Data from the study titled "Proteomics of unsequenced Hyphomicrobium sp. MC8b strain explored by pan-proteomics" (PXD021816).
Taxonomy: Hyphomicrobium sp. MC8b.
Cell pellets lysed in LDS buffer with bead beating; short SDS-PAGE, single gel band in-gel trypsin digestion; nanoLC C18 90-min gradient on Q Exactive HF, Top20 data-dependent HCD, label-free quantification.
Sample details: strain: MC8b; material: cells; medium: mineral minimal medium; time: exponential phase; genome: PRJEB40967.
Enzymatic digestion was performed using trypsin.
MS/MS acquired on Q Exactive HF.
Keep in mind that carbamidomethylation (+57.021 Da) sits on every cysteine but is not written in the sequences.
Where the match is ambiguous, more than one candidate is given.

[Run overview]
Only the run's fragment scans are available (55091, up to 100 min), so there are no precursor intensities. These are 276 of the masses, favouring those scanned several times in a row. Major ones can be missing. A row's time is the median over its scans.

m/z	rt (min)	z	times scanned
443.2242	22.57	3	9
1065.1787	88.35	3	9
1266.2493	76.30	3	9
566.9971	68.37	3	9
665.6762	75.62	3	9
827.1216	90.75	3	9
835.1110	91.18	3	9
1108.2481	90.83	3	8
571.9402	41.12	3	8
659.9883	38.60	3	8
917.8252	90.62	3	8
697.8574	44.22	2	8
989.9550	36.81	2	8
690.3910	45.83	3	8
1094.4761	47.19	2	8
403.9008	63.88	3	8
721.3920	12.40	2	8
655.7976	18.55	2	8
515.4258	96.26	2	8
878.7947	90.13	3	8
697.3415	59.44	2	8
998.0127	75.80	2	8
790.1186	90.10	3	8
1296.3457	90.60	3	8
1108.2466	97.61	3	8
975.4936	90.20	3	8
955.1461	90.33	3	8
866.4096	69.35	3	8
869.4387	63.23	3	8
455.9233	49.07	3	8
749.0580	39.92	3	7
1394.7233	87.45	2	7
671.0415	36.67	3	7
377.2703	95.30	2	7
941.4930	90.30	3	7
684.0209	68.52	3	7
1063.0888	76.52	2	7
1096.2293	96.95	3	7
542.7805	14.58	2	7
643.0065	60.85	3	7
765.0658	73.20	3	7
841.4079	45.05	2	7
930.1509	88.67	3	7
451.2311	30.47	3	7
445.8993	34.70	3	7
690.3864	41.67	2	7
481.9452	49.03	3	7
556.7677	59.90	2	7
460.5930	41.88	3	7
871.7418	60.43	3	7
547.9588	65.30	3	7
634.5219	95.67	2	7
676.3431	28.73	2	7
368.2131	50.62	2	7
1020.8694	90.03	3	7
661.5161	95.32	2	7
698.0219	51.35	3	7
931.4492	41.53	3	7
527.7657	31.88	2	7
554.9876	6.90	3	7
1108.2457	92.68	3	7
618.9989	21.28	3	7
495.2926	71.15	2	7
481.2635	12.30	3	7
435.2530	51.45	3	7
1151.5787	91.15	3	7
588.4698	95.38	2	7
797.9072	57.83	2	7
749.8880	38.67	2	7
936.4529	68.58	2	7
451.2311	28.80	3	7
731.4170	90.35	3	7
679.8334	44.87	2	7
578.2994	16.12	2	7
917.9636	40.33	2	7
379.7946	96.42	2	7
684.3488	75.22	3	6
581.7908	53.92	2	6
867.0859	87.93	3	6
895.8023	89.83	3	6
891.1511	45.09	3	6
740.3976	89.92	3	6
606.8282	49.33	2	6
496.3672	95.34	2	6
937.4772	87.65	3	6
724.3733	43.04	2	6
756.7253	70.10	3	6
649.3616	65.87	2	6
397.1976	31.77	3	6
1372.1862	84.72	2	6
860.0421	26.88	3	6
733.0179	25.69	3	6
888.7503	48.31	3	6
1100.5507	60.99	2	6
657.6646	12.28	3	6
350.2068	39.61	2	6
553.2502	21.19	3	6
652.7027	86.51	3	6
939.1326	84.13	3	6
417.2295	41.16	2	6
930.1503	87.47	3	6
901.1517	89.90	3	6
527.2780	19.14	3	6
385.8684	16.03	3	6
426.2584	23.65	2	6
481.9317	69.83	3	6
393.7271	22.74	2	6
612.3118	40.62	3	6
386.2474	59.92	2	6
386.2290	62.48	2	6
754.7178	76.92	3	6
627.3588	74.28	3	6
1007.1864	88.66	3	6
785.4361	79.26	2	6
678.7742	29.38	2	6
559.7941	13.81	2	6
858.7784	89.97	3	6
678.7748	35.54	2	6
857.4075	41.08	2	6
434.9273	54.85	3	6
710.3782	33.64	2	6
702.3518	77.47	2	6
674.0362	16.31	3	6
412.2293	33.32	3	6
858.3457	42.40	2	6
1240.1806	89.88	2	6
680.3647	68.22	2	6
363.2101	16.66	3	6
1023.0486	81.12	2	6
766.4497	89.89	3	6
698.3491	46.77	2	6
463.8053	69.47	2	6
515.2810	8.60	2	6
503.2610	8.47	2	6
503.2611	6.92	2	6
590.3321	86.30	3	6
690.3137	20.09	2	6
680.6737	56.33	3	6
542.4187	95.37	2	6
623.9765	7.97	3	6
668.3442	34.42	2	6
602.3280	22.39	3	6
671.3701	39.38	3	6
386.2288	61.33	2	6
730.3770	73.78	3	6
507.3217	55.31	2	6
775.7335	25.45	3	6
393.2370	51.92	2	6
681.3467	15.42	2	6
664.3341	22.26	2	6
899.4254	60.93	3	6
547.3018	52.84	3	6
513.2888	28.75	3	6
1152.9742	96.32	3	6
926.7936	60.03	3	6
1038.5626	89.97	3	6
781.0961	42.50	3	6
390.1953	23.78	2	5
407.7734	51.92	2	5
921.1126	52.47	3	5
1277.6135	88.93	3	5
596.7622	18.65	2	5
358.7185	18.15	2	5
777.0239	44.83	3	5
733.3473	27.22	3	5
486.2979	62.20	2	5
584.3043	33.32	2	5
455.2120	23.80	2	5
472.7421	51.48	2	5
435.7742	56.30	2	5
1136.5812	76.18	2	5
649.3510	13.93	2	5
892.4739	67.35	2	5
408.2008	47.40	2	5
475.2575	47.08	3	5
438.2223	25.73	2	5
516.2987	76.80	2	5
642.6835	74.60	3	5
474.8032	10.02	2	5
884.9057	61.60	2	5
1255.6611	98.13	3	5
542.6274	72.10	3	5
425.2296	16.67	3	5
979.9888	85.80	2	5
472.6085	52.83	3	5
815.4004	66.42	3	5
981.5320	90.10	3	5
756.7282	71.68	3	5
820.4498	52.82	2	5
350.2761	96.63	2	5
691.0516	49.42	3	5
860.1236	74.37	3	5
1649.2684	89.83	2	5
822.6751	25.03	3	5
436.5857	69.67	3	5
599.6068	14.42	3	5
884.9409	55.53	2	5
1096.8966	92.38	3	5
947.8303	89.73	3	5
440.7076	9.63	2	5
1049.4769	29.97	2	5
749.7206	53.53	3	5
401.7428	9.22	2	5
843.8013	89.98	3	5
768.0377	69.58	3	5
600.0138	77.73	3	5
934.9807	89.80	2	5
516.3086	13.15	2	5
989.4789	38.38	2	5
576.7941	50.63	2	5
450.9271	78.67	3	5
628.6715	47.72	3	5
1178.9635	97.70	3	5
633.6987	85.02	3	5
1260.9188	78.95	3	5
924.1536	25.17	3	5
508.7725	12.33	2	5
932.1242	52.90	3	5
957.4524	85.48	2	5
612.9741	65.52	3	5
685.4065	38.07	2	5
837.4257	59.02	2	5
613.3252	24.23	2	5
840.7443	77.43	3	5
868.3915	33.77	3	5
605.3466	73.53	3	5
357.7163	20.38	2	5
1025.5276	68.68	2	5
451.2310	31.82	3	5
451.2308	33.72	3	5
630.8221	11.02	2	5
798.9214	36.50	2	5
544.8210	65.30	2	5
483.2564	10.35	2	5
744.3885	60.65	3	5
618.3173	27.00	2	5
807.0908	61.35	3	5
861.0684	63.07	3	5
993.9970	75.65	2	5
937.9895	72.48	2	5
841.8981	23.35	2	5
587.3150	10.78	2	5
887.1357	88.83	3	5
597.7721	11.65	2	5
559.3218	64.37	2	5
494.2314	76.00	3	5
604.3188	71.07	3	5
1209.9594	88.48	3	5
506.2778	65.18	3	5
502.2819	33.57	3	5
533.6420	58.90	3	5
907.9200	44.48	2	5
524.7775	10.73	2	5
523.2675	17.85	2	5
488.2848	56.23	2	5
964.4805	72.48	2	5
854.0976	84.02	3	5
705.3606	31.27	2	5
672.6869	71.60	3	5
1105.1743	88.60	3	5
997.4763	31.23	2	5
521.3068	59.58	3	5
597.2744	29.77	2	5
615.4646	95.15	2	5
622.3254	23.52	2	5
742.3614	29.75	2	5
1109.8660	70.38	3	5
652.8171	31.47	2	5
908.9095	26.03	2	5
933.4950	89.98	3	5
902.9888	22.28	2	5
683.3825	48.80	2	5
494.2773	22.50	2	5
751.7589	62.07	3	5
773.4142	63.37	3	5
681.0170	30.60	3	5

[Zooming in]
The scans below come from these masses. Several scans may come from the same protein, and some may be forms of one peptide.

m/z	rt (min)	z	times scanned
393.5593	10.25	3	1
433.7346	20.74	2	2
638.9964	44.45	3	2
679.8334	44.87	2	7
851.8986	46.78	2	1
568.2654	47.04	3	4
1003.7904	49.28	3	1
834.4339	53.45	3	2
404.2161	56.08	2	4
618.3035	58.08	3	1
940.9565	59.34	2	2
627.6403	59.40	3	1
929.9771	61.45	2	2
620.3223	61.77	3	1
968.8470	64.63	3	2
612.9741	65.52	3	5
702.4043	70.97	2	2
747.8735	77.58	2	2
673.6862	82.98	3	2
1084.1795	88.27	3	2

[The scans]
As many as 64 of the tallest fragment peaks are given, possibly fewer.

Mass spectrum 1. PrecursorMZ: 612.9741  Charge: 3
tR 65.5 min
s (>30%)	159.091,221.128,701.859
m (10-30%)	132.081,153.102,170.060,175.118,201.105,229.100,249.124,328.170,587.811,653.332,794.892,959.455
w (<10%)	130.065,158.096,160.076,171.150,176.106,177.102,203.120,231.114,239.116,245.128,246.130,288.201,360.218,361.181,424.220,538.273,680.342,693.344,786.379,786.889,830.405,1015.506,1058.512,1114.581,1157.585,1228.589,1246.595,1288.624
Fragment assignments: 175.118 -> y1 | 361.181 -> y3 | 424.220 -> y7++ | 538.273 -> y9++ | 587.811 -> y10++ | 653.332 -> y11++ | 701.859 -> y12++ | 794.892 -> y13++ | 249.124 -> b2 | 830.405 -> y7-NH3 | 959.455 -> y8-NH3 | 1058.512 -> y9-NH3 | 1157.585 -> y10-NH3 | 1288.624 -> y11-NH3 | 693.344 -> y12-NH3++ | 786.379 -> y13-NH3++ | 231.114 -> b2-H2O | 221.128 -> a2 | 201.105 -> int PM-CO | 229.100 -> int PM | 328.170 -> int PMV | 159.091 -> imm. W
Peptide matches:
- TFWPMVVEQTTRGER: 0.99

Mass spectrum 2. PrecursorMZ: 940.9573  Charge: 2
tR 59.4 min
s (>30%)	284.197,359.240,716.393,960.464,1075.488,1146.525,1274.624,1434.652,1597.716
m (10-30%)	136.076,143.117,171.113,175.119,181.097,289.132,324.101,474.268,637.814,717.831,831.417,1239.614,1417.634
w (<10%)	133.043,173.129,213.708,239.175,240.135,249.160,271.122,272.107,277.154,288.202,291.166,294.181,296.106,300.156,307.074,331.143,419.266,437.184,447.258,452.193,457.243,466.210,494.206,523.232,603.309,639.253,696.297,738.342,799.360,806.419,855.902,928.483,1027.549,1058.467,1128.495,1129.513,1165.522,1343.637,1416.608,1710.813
Fragment assignments: 175.119 -> y1 | 288.202 -> y2 | 359.240 -> y3 | 474.268 -> y4 | 603.309 -> y5 | 716.393 -> y6 | 831.417 -> y7 | 960.464 -> y8 | 1710.813 -> y14 | 855.902 -> y14++ | 171.113 -> b2 | 1165.522 -> b10 | 457.243 -> y4-NH3 | 143.117 -> a2 | 300.156 -> int DAL | 452.193 -> int YCK | 523.232 -> int YCKA | 133.043 -> imm. C(cam) | 136.076 -> imm. Y
Peptide matches:
- GIVYCKAEEDLEDALR: 0.99

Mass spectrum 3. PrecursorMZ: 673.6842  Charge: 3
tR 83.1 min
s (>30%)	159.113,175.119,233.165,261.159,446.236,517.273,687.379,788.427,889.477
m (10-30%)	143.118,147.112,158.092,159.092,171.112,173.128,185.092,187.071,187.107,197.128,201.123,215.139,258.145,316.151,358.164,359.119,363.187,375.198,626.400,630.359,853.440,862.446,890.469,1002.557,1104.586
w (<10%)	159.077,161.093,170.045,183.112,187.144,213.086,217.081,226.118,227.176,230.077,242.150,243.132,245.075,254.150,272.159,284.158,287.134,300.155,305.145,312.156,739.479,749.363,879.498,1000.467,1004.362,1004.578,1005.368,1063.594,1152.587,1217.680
Fragment assignments: no ion series assigned
Peptide matches: none found

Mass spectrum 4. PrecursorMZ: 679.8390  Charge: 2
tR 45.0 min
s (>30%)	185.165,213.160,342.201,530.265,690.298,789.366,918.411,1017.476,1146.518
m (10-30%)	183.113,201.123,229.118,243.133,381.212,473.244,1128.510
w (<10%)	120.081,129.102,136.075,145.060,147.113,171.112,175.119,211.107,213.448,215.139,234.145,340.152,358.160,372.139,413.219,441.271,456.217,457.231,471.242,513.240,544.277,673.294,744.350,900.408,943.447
Fragment assignments: 175.119 -> y1 | 473.244 -> y5 | 530.265 -> y6 | 690.298 -> y7 | 789.366 -> y8 | 918.411 -> y9 | 1017.476 -> y10 | 1146.518 -> y11 | 213.160 -> b2 | 342.201 -> b3 | 441.271 -> b4 | 456.217 -> y5-NH3 | 513.240 -> y6-NH3 | 1128.510 -> y11-H2O | 185.165 -> a2 | 145.060 -> int GS | 201.123 -> int EV-CO | 211.107 -> int EV-H2O | 215.139 -> int LE-CO | 229.118 -> int EV | 243.133 -> int LE | 340.152 -> int EVE-H2O | 358.160 -> int EVE | 457.231 -> int EVEV | 471.242 -> int LEVE
Peptide matches:
- VLEVEVCGPGSGR: 0.99
Likely co-fragmented peptide: LGSGTGAAAEYFSK (2+), giving 147.113 -> y1 | 171.112 -> b2 | 234.145 -> y2 | 381.212 -> y3 | 544.277 -> y4 | 744.350 -> y6 | 943.447 -> y9

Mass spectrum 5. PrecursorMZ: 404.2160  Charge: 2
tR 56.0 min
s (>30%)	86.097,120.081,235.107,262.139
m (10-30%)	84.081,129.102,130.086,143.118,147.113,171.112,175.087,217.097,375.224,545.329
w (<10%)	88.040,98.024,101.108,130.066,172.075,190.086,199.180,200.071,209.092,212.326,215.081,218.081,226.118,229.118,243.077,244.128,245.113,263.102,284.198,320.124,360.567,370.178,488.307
Fragment assignments: 147.113 -> y1 | 262.139 -> y2 | 375.224 -> y3 | 488.307 -> y4 | 545.329 -> y5 | 263.102 -> b2 | 320.124 -> b3 | 129.102 -> y1-H2O | 130.086 -> y1-NH3 | 244.128 -> y2-H2O | 245.113 -> y2-NH3 | 88.040 -> a1 | 235.107 -> a2 | 143.118 -> int GI-CO | 171.112 -> int GI | 229.118 -> int ID | 284.198 -> int GII | 84.081 -> imm. K-NH3 | 86.097 -> imm. L/I | 101.108 -> imm. K | 120.081 -> imm. F
Peptide matches:
- DFGIIDK: 0.98

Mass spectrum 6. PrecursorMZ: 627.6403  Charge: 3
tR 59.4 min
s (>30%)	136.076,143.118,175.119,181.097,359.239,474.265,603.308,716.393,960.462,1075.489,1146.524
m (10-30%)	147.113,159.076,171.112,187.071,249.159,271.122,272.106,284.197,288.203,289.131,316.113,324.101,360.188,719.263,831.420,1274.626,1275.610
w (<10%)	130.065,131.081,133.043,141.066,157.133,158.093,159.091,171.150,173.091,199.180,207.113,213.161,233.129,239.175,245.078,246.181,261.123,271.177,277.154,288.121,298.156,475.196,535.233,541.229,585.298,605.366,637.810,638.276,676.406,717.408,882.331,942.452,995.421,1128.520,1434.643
Same neutral mass as scan 2, in a different charge state and at about the same time. Recurring here: scan 2's y1, y2, y3, y4, y5, y6, y7 and y8.
Fragment assignments: 175.119 -> y1 | 288.203 -> y2 | 359.239 -> y3 | 474.265 -> y4 | 603.308 -> y5 | 716.393 -> y6 | 831.420 -> y7 | 960.462 -> y8 | 171.112 -> b2 | 158.093 -> y1-NH3 | 271.177 -> y2-NH3 | 585.298 -> y5-H2O | 942.452 -> y8-H2O | 143.118 -> a2 | 159.076 -> int DA-CO | 187.071 -> int DA | 213.161 -> int IV | 245.078 -> int ED | 289.131 -> int CK | 316.113 -> int EDA | 324.101 -> int YC | 133.043 -> imm. C(cam) | 136.076 -> imm. Y
Peptide matches:
- GIVYCKAEEDLEDALR: 0.99

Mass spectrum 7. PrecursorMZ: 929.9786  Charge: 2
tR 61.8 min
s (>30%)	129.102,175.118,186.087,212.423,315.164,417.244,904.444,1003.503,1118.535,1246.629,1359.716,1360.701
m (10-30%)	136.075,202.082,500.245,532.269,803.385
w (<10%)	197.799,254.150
Fragment assignments: 175.118 -> y1 | 417.244 -> y3 | 532.269 -> y4 | 803.385 -> y7 | 904.444 -> y8 | 1003.503 -> y9 | 1118.535 -> y10 | 1246.629 -> y11 | 1359.716 -> y12 | 186.087 -> b2 | 500.245 -> b5 | 202.082 -> int SN | 315.164 -> int SNL
Peptide matches:
- GQSNLLKDVTAAEDLER: 0.99

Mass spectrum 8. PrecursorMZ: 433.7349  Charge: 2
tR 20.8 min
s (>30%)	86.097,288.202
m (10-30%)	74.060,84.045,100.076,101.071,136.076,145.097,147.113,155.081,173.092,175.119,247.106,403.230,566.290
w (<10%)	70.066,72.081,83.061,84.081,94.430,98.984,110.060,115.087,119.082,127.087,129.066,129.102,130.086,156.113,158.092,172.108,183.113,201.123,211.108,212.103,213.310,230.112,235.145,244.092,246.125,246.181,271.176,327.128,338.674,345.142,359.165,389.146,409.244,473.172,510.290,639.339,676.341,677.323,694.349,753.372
Fragment assignments: 147.113 -> y1 | 246.181 -> y2 | 409.244 -> y3 | 510.290 -> y4 | 639.339 -> y5 | 753.372 -> y6 | 129.102 -> y1-H2O | 130.086 -> y1-NH3 | 211.108 -> b2-NH3 | 327.128 -> int NET-H2O | 345.142 -> int NET | 72.081 -> imm. V | 74.060 -> imm. T | 84.045 -> imm. E-H2O | 84.081 -> imm. K-NH3 | 86.097 -> imm. L/I | 136.076 -> imm. Y
Peptide matches:
- LNETYVK: 0.99

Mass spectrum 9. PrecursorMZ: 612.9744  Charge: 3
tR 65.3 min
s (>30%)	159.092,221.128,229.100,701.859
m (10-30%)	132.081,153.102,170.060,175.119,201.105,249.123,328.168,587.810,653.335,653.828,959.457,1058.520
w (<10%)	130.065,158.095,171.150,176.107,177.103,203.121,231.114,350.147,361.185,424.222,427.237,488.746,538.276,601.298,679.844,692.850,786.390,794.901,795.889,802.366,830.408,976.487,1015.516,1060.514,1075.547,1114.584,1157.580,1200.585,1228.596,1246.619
Same precursor as scan 1 and at about the same time. Recurring here: scan 1's y1, y3, y7++, y9++, y10++, y11++, y12++ and y13++.
Fragment assignments: 175.119 -> y1 | 361.185 -> y3 | 424.222 -> y7++ | 976.487 -> y8 | 488.746 -> y8++ | 1075.547 -> y9 | 538.276 -> y9++ | 587.810 -> y10++ | 653.335 -> y11++ | 701.859 -> y12++ | 794.901 -> y13++ | 249.123 -> b2 | 158.095 -> y1-NH3 | 601.298 -> y5-NH3 | 830.408 -> y7-NH3 | 959.457 -> y8-NH3 | 1058.520 -> y9-NH3 | 1157.580 -> y10-NH3 | 692.850 -> y12-H2O++ | 786.390 -> y13-NH3++ | 231.114 -> b2-H2O | 221.128 -> a2 | 201.105 -> int PM-CO | 229.100 -> int PM | 328.168 -> int PMV | 427.237 -> int PMVV | 159.092 -> imm. W
Peptide matches:
- TFWPMVVEQTTRGER: 0.99

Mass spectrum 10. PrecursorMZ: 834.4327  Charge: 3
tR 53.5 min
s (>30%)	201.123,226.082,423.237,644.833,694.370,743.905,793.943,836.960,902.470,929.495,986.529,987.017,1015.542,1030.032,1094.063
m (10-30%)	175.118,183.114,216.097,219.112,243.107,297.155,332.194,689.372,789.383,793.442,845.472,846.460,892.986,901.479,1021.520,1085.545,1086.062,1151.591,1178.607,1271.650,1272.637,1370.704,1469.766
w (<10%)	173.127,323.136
Fragment assignments: 175.118 -> y1 | 689.372 -> y7 | 845.472 -> y8 | 423.237 -> y8++ | 644.833 -> y12++ | 694.370 -> y13++ | 743.905 -> y14++ | 793.442 -> y15++ | 836.960 -> y16++ | 929.495 -> y18++ | 986.529 -> y19++ | 1030.032 -> y20++ | 1094.063 -> y21++ | 201.123 -> b2 | 1271.650 -> y12-NH3 | 1370.704 -> y13-NH3 | 1469.766 -> y14-NH3 | 1021.520 -> y20-NH3++ | 1085.545 -> y21-NH3++ | 183.114 -> b2-H2O | 297.155 -> b3-H2O | 173.127 -> a2 | 216.097 -> int TN | 243.107 -> int NQ | 793.943 -> y15++ isotope
Peptide matches:
- VTNQSNGQSVVVTINDRGPFVGGR: 0.99

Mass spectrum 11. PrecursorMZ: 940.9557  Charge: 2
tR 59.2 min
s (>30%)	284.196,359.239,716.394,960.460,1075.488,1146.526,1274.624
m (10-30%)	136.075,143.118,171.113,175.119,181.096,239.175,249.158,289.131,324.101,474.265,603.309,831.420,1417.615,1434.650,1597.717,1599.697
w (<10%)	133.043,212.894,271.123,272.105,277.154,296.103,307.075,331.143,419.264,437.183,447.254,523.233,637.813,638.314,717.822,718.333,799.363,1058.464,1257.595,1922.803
Same neutral mass as scan 6, in a different charge state and at about the same time. Shared peaks include that scan's b2, y1, y3, y4, y5, y6, y7 and y8.
Fragment assignments: 175.119 -> y1 | 359.239 -> y3 | 474.265 -> y4 | 603.309 -> y5 | 716.394 -> y6 | 831.420 -> y7 | 960.460 -> y8 | 171.113 -> b2 | 143.118 -> a2 | 523.233 -> int YCKA | 133.043 -> imm. C(cam) | 136.075 -> imm. Y
Peptide matches:
- GIVYCKAEEDLEDALR: 0.99

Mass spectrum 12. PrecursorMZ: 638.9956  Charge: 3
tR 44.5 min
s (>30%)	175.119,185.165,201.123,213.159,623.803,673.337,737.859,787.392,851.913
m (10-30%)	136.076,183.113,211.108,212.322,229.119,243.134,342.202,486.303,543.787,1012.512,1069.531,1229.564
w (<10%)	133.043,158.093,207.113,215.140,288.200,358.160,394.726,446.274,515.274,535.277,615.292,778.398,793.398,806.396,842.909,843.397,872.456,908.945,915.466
Compared with scan 4, this peptide measures about 556.30 Da heavier. The peaks in common include scan 4's b2, b3 and y1.
Fragment assignments: 175.119 -> y1 | 288.200 -> y2 | 446.274 -> y4 | 394.726 -> y7++ | 515.274 -> y10++ | 543.787 -> y11++ | 623.803 -> y12++ | 673.337 -> y13++ | 737.859 -> y14++ | 787.392 -> y15++ | 851.913 -> y16++ | 213.159 -> b2 | 342.202 -> b3 | 158.093 -> y1-NH3 | 915.466 -> y9-NH3 | 1012.512 -> y10-NH3 | 1069.531 -> y11-NH3 | 535.277 -> y11-NH3++ | 1229.564 -> y12-NH3 | 615.292 -> y12-NH3++ | 842.909 -> y16-H2O++ | 843.397 -> y16-NH3++ | 185.165 -> a2 | 201.123 -> int EV-CO | 211.108 -> int EV-H2O | 215.140 -> int LE-CO | 229.119 -> int EV | 243.134 -> int LE | 358.160 -> int EVE | 133.043 -> imm. C(cam)
Peptide matches:
- VLEVEVCGPGSGRESALR: 0.99

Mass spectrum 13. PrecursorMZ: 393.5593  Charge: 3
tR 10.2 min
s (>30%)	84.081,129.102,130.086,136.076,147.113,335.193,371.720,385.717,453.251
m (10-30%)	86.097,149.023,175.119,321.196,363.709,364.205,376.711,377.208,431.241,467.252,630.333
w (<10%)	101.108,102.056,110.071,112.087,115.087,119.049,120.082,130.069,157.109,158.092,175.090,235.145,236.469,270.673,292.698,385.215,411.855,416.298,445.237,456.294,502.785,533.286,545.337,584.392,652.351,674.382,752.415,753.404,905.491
Fragment assignments: 147.113 -> y1 | 157.109 -> b2++ | 270.673 -> b4++ | 335.193 -> b5++ | 385.717 -> b6++ | 467.252 -> b7++ | 129.102 -> y1-H2O | 130.086 -> y1-NH3 | 502.785 -> y8-H2O++ | 652.351 -> b5-NH3 | 752.415 -> b6-H2O | 753.404 -> b6-NH3 | 376.711 -> b6-H2O++ | 377.208 -> b6-NH3++ | 84.081 -> imm. K-NH3 | 86.097 -> imm. L/I | 101.108 -> imm. K | 102.056 -> imm. E | 112.087 -> imm. R-NH3 | 136.076 -> imm. Y
Peptide matches:
- RRLNETYVK: 0.95

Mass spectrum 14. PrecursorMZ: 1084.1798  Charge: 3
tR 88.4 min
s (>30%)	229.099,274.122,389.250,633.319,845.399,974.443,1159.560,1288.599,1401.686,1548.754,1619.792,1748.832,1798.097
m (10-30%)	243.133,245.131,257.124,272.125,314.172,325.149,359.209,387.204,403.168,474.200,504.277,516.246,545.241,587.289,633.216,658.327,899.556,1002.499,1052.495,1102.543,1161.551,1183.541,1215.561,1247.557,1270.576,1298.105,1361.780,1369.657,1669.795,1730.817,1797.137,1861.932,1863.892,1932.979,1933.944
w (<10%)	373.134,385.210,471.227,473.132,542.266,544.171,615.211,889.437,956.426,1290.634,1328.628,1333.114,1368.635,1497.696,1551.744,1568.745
Fragment assignments: no ion series assigned
Peptide matches: unknown

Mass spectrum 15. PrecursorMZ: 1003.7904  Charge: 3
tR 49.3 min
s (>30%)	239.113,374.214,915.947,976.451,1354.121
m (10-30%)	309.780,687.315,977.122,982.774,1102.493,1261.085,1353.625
Fragment assignments: 374.214 -> y3 | 1102.493 -> y9 | 687.315 -> y11++ | 915.947 -> y15++ | 239.113 -> b2
Peptide matches:
- HTGQ(+0.98)TYEMIDKTLDRDYFMTADQAR isolated at M+2: 0.30
- HTGQTYEMIDKTLDRDYFMTADQAR isolated at M+3: 0.15
- HTGQSYEMIEKTLDRDYFMTADQAR isolated at M+3: 0.10

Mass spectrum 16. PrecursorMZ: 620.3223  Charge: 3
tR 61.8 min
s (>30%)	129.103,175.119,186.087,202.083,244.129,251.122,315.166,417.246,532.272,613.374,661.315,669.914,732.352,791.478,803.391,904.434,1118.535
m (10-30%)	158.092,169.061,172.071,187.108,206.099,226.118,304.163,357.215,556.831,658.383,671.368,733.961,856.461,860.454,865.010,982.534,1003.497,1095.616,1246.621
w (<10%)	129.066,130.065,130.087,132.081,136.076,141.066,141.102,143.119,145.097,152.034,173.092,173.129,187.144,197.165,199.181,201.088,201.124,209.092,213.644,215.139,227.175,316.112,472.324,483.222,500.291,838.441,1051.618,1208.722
The same neutral mass as scan 7, at another charge and at about the same time. Shared peaks include that scan's y1, y3, y4, y7, y8, y9, y10 and y11.
Fragment assignments: 175.119 -> y1 | 304.163 -> y2 | 417.246 -> y3 | 532.272 -> y4 | 661.315 -> y5 | 732.352 -> y6 | 803.391 -> y7 | 904.434 -> y8 | 1003.497 -> y9 | 1118.535 -> y10 | 1246.621 -> y11 | 186.087 -> b2 | 856.461 -> b8 | 169.061 -> b2-NH3 | 483.222 -> b5-NH3 | 838.441 -> b8-H2O | 158.092 -> a2 | 145.097 -> int TA-CO | 173.092 -> int TA | 173.129 -> int VT-CO | 199.181 -> int LL-CO | 201.088 -> int AE | 201.124 -> int VT | 202.083 -> int SN | 227.175 -> int LL | 244.129 -> int KD | 315.166 -> int SNL | 316.112 -> int AED | 357.215 -> int LKD
Peptide matches:
- GQSNLLKDVTAAEDLER: 0.99

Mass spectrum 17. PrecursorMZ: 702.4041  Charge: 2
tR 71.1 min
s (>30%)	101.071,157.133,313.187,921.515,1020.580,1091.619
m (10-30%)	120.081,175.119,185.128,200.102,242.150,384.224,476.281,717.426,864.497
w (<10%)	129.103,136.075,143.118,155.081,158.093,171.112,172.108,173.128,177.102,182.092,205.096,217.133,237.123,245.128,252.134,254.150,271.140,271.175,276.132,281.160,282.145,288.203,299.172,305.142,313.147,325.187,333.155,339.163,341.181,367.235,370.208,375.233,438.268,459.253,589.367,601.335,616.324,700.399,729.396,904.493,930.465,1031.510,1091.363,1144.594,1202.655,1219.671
Fragment assignments: 175.119 -> y1 | 288.203 -> y2 | 375.233 -> y3 | 476.281 -> y4 | 589.367 -> y5 | 717.426 -> y6 | 864.497 -> y7 | 921.515 -> y8 | 1020.580 -> y9 | 1091.619 -> y10 | 1219.671 -> y11 | 185.128 -> b2 | 313.187 -> b3 | 384.224 -> b4 | 158.093 -> y1-NH3 | 271.175 -> y2-NH3 | 459.253 -> y4-NH3 | 700.399 -> y6-NH3 | 904.493 -> y8-NH3 | 1202.655 -> y11-NH3 | 601.335 -> y11-H2O++ | 157.133 -> a2 | 143.118 -> int AV-CO | 171.112 -> int AV | 172.108 -> int QA-CO | 177.102 -> int GF-CO | 200.102 -> int QA | 205.096 -> int GF | 242.150 -> int LQ | 276.132 -> int FQ | 299.172 -> int QAV | 333.155 -> int GFQ | 101.071 -> imm. Q | 120.081 -> imm. F
Peptide matches:
- ALQAVGFQITSIR: 0.99

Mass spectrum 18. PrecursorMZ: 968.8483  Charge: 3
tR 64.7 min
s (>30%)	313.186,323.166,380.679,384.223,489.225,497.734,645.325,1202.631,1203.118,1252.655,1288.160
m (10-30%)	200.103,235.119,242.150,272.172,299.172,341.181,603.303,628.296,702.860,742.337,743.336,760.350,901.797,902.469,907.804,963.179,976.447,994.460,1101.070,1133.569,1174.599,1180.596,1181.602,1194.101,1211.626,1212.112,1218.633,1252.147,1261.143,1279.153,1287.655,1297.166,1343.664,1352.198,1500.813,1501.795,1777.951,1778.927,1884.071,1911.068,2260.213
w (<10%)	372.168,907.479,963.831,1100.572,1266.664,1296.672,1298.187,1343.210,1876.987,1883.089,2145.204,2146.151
Fragment assignments: 272.172 -> y2 | 645.325 -> y5 | 323.166 -> y5++ | 760.350 -> y6 | 380.679 -> y6++ | 994.460 -> y8 | 497.734 -> y8++ | 702.860 -> y12++ | 1211.626 -> y21++ | 1261.143 -> y22++ | 1296.672 -> y23++ | 313.186 -> b3 | 384.223 -> b4 | 1500.813 -> b14 | 1911.068 -> b18 | 2260.213 -> b21 | 628.296 -> y5-NH3 | 372.168 -> y6-NH3++ | 489.225 -> y8-NH3++ | 1100.572 -> y19-H2O++ | 1101.070 -> y19-NH3++ | 1174.599 -> y20-NH3++ | 1203.118 -> y21-NH3++ | 1252.147 -> y22-H2O++ | 1288.160 -> y23-NH3++ | 1352.198 -> y24-NH3++ | 963.179 -> parent-NH3+++ | 200.103 -> int QA | 235.119 -> int PH | 242.150 -> int LQ | 299.172 -> int QAV | 1252.655 -> y22-H2O++ isotope | 1297.166 -> y23++ isotope
Peptide matches:
- ALQAVGFQITSIRDVTPIPHN(+0.98)GCRPR: 0.90

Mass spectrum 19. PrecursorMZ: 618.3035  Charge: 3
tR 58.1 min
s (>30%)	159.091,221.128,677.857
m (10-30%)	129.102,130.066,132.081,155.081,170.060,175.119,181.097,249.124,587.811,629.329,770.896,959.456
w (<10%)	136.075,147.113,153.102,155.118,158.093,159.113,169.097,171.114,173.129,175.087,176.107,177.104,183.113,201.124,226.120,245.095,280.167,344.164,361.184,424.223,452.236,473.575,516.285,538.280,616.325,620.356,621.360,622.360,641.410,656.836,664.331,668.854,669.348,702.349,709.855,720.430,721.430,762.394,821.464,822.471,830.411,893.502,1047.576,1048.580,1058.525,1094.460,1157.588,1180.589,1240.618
Relative to scan 9, this peptide measures about 15.99 Da heavier. Recurring here: that scan's b2, y1, y3, y7++, y9++ and y10++. Moved by the same mass, divided by the ion's charge: scan 9's y12++ to 709.855.
Fragment assignments: 175.119 -> y1 | 361.184 -> y3 | 181.097 -> y3++ | 424.223 -> y7++ | 538.280 -> y9++ | 587.811 -> y10++ | 709.855 -> y12++ | 473.575 -> y12+++ | 249.124 -> b2 | 158.093 -> y1-NH3 | 702.349 -> y6-NH3 | 830.411 -> y7-NH3 | 959.456 -> y8-NH3 | 1058.525 -> y9-NH3 | 1157.588 -> y10-NH3 | 677.857 -> y12-CH4SO++ | 221.128 -> a2 | 245.095 -> int PM(+15.99) | 344.164 -> int PM(+15.99)V | 159.091 -> imm. W
Peptide matches:
- TFWPM(+15.99)VVEQTTRGER: 0.85
- TFWP(+15.99)MVVEQTTRGER: 0.10
Localization is not certain.

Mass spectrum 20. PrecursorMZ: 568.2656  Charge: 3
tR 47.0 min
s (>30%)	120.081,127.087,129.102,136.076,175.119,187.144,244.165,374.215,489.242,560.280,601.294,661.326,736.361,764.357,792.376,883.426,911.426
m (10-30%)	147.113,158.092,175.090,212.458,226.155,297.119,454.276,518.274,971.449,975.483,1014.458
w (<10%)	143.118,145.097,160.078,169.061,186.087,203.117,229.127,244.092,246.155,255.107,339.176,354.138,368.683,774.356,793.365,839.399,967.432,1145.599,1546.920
Fragment assignments: 175.119 -> y1 | 246.155 -> y2 | 374.215 -> y3 | 489.242 -> y4 | 560.280 -> y5 | 661.326 -> y6 | 601.294 -> b5 | 764.357 -> b6 | 911.426 -> b7 | 158.092 -> y1-NH3 | 229.127 -> y2-NH3 | 774.356 -> y7-H2O | 187.144 -> a2 | 736.361 -> a6 | 883.426 -> a7 | 244.092 -> int DQ | 120.081 -> imm. F | 136.076 -> imm. Y
Peptide matches:
- TLDRDYFMTADQAR: 0.99

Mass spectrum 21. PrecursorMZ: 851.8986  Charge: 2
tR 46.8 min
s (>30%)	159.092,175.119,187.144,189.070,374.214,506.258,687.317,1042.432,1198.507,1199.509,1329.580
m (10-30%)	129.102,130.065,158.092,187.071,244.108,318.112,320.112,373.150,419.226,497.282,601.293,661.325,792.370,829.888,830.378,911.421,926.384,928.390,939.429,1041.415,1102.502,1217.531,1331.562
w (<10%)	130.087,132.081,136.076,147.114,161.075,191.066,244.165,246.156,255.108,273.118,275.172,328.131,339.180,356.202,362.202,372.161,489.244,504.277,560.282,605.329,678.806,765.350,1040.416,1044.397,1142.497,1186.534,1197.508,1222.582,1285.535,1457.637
The same neutral mass as scan 20, in a different charge state and at about the same time. Recurring here: scan 20's b5, b7, y1, y2, y3, y4, y5 and y6.
Fragment assignments: 175.119 -> y1 | 246.156 -> y2 | 374.214 -> y3 | 489.244 -> y4 | 560.282 -> y5 | 661.325 -> y6 | 792.370 -> y7 | 939.429 -> y8 | 1102.502 -> y9 | 1217.531 -> y10 | 687.317 -> y11++ | 601.293 -> b5 | 911.421 -> b7 | 1329.580 -> b11 | 1457.637 -> b12 | 158.092 -> y1-NH3 | 356.202 -> y3-H2O | 1199.509 -> y10-H2O | 678.806 -> y11-NH3++ | 1197.508 -> b10-NH3 | 187.144 -> a2 | 187.071 -> int AD | 136.076 -> imm. Y
Peptide matches:
- TLDRDYFMTADQAR: 0.99
Likely co-fragmented peptide: MGEWGVDCCVSGSQK (2+), giving 147.114 -> y1 | 189.070 -> b2 | 275.172 -> y2 | 318.112 -> b3 | 362.202 -> y3 | 419.226 -> y4 | 506.258 -> y5 | 605.329 -> y6 | 1040.416 -> y9

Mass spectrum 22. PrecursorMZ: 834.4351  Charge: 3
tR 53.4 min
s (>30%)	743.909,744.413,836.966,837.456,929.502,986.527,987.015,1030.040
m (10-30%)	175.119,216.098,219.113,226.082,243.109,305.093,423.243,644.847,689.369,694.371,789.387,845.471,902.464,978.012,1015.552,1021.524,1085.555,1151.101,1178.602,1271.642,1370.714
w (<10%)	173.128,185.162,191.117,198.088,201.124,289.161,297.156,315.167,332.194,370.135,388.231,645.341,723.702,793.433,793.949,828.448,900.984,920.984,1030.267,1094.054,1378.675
Same precursor as scan 10 and at about the same time. Recurring here: that scan's y13++, y14++, y15++, y16++, y18++, y19++, y20++ and y21++.
Fragment assignments: 175.119 -> y1 | 289.161 -> y3 | 388.231 -> y4 | 689.369 -> y7 | 845.471 -> y8 | 423.243 -> y8++ | 644.847 -> y12++ | 694.371 -> y13++ | 743.909 -> y14++ | 793.433 -> y15++ | 836.966 -> y16++ | 900.984 -> y17++ | 929.502 -> y18++ | 986.527 -> y19++ | 1030.040 -> y20++ | 1094.054 -> y21++ | 1151.101 -> y22++ | 201.124 -> b2 | 315.167 -> b3 | 828.448 -> y8-NH3 | 1271.642 -> y12-NH3 | 1370.714 -> y13-NH3 | 920.984 -> y18-NH3++ | 978.012 -> y19-NH3++ | 1021.524 -> y20-NH3++ | 1085.555 -> y21-NH3++ | 297.156 -> b3-H2O | 173.128 -> a2 | 198.088 -> int TN-H2O | 216.098 -> int TN | 243.109 -> int NQ | 744.413 -> y14++ isotope
Peptide matches:
- VTNQSNGQSVVVTINDRGPFVGGR: 0.99

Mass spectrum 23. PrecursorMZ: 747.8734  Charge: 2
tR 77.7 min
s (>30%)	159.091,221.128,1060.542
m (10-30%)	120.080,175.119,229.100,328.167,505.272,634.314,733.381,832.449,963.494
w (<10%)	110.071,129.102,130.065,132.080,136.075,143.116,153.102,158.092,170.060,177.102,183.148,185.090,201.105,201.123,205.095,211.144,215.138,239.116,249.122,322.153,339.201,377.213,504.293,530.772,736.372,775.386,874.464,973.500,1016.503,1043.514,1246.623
Against scan 1, this peptide measures about 342.17 Da lighter. The peaks in common include that scan's b2 and y1. Shifted by that mass, divided by the ion's charge: scan 1's y12++ to 530.772 (y9++ here).
Fragment assignments: 175.119 -> y1 | 377.213 -> y3 | 505.272 -> y4 | 634.314 -> y5 | 733.381 -> y6 | 832.449 -> y7 | 963.494 -> y8 | 1060.542 -> y9 | 530.772 -> y9++ | 1246.623 -> y10 | 249.122 -> b2 | 158.092 -> y1-NH3 | 1043.514 -> y9-NH3 | 221.128 -> a2 | 201.105 -> int PM-CO | 229.100 -> int PM | 328.167 -> int PMV | 120.080 -> imm. F | 159.091 -> imm. W
Peptide matches:
- TFWPMVVEQTTR: 0.99

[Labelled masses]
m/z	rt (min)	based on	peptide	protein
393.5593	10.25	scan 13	RRLNETYVK	clpP
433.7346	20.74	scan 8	LNETYVK	clpP
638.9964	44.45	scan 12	VLEVEVCGPGSGRESALR	rpsK
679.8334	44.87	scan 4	VLEVEVCGPGSGR	rpsK
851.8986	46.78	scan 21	TLDRDYFMTADQAR	clpP
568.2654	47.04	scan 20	TLDRDYFMTADQAR	clpP
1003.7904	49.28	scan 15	HTGQ(+0.98)TYEMIDKTLDRDYFMTADQAR isolated at M+2 (only a guess)	clpP, if the peptide is right
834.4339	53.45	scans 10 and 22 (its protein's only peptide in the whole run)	VTNQSNGQSVVVTINDRGPFVGGR	rlpA (rests on one peptide)
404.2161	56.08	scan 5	DFGIIDK	clpP
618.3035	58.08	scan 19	TFWPM(+15.99)VVEQTTRGER (site uncertain)	clpP
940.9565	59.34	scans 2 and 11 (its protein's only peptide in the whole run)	GIVYCKAEEDLEDALR	CBS domain-containing protein (A0A1I7NHZ4) (rests on one peptide)
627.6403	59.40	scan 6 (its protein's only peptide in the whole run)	GIVYCKAEEDLEDALR	CBS domain-containing protein (A0A1I7NHZ4) (rests on one peptide)
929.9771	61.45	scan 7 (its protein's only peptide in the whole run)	GQSNLLKDVTAAEDLER	hrcA (rests on one peptide)
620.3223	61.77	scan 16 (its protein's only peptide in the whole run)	GQSNLLKDVTAAEDLER	hrcA (rests on one peptide)
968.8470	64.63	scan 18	ALQAVGFQITSIRDVTPIPHN(+0.98)GCRPR	rpsK
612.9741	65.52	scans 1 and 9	TFWPMVVEQTTRGER	clpP
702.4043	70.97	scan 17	ALQAVGFQITSIR	rpsK
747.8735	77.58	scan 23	TFWPMVVEQTTR	clpP
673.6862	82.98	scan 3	unassigned	-
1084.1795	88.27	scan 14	unassigned	-

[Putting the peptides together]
- Scans 1, 5, 8, 9, 13, 19, 20, 21 and 23: 6 peptides of ATP-dependent Clp protease proteolytic subunit (clpP, A0A1I7NGB5, Hyphomicrobium facile). These scans cover residues 11-25, 157-165 and 177-197 of its 216 residues. Scan 15 may belong here too.
- Scans 4, 12, 17 and 18: 4 peptides of Small ribosomal subunit protein uS11 (rpsK, A0A1I7NCS8, Hyphomicrobium facile). These scans cover residues 85-128 of its 133 residues.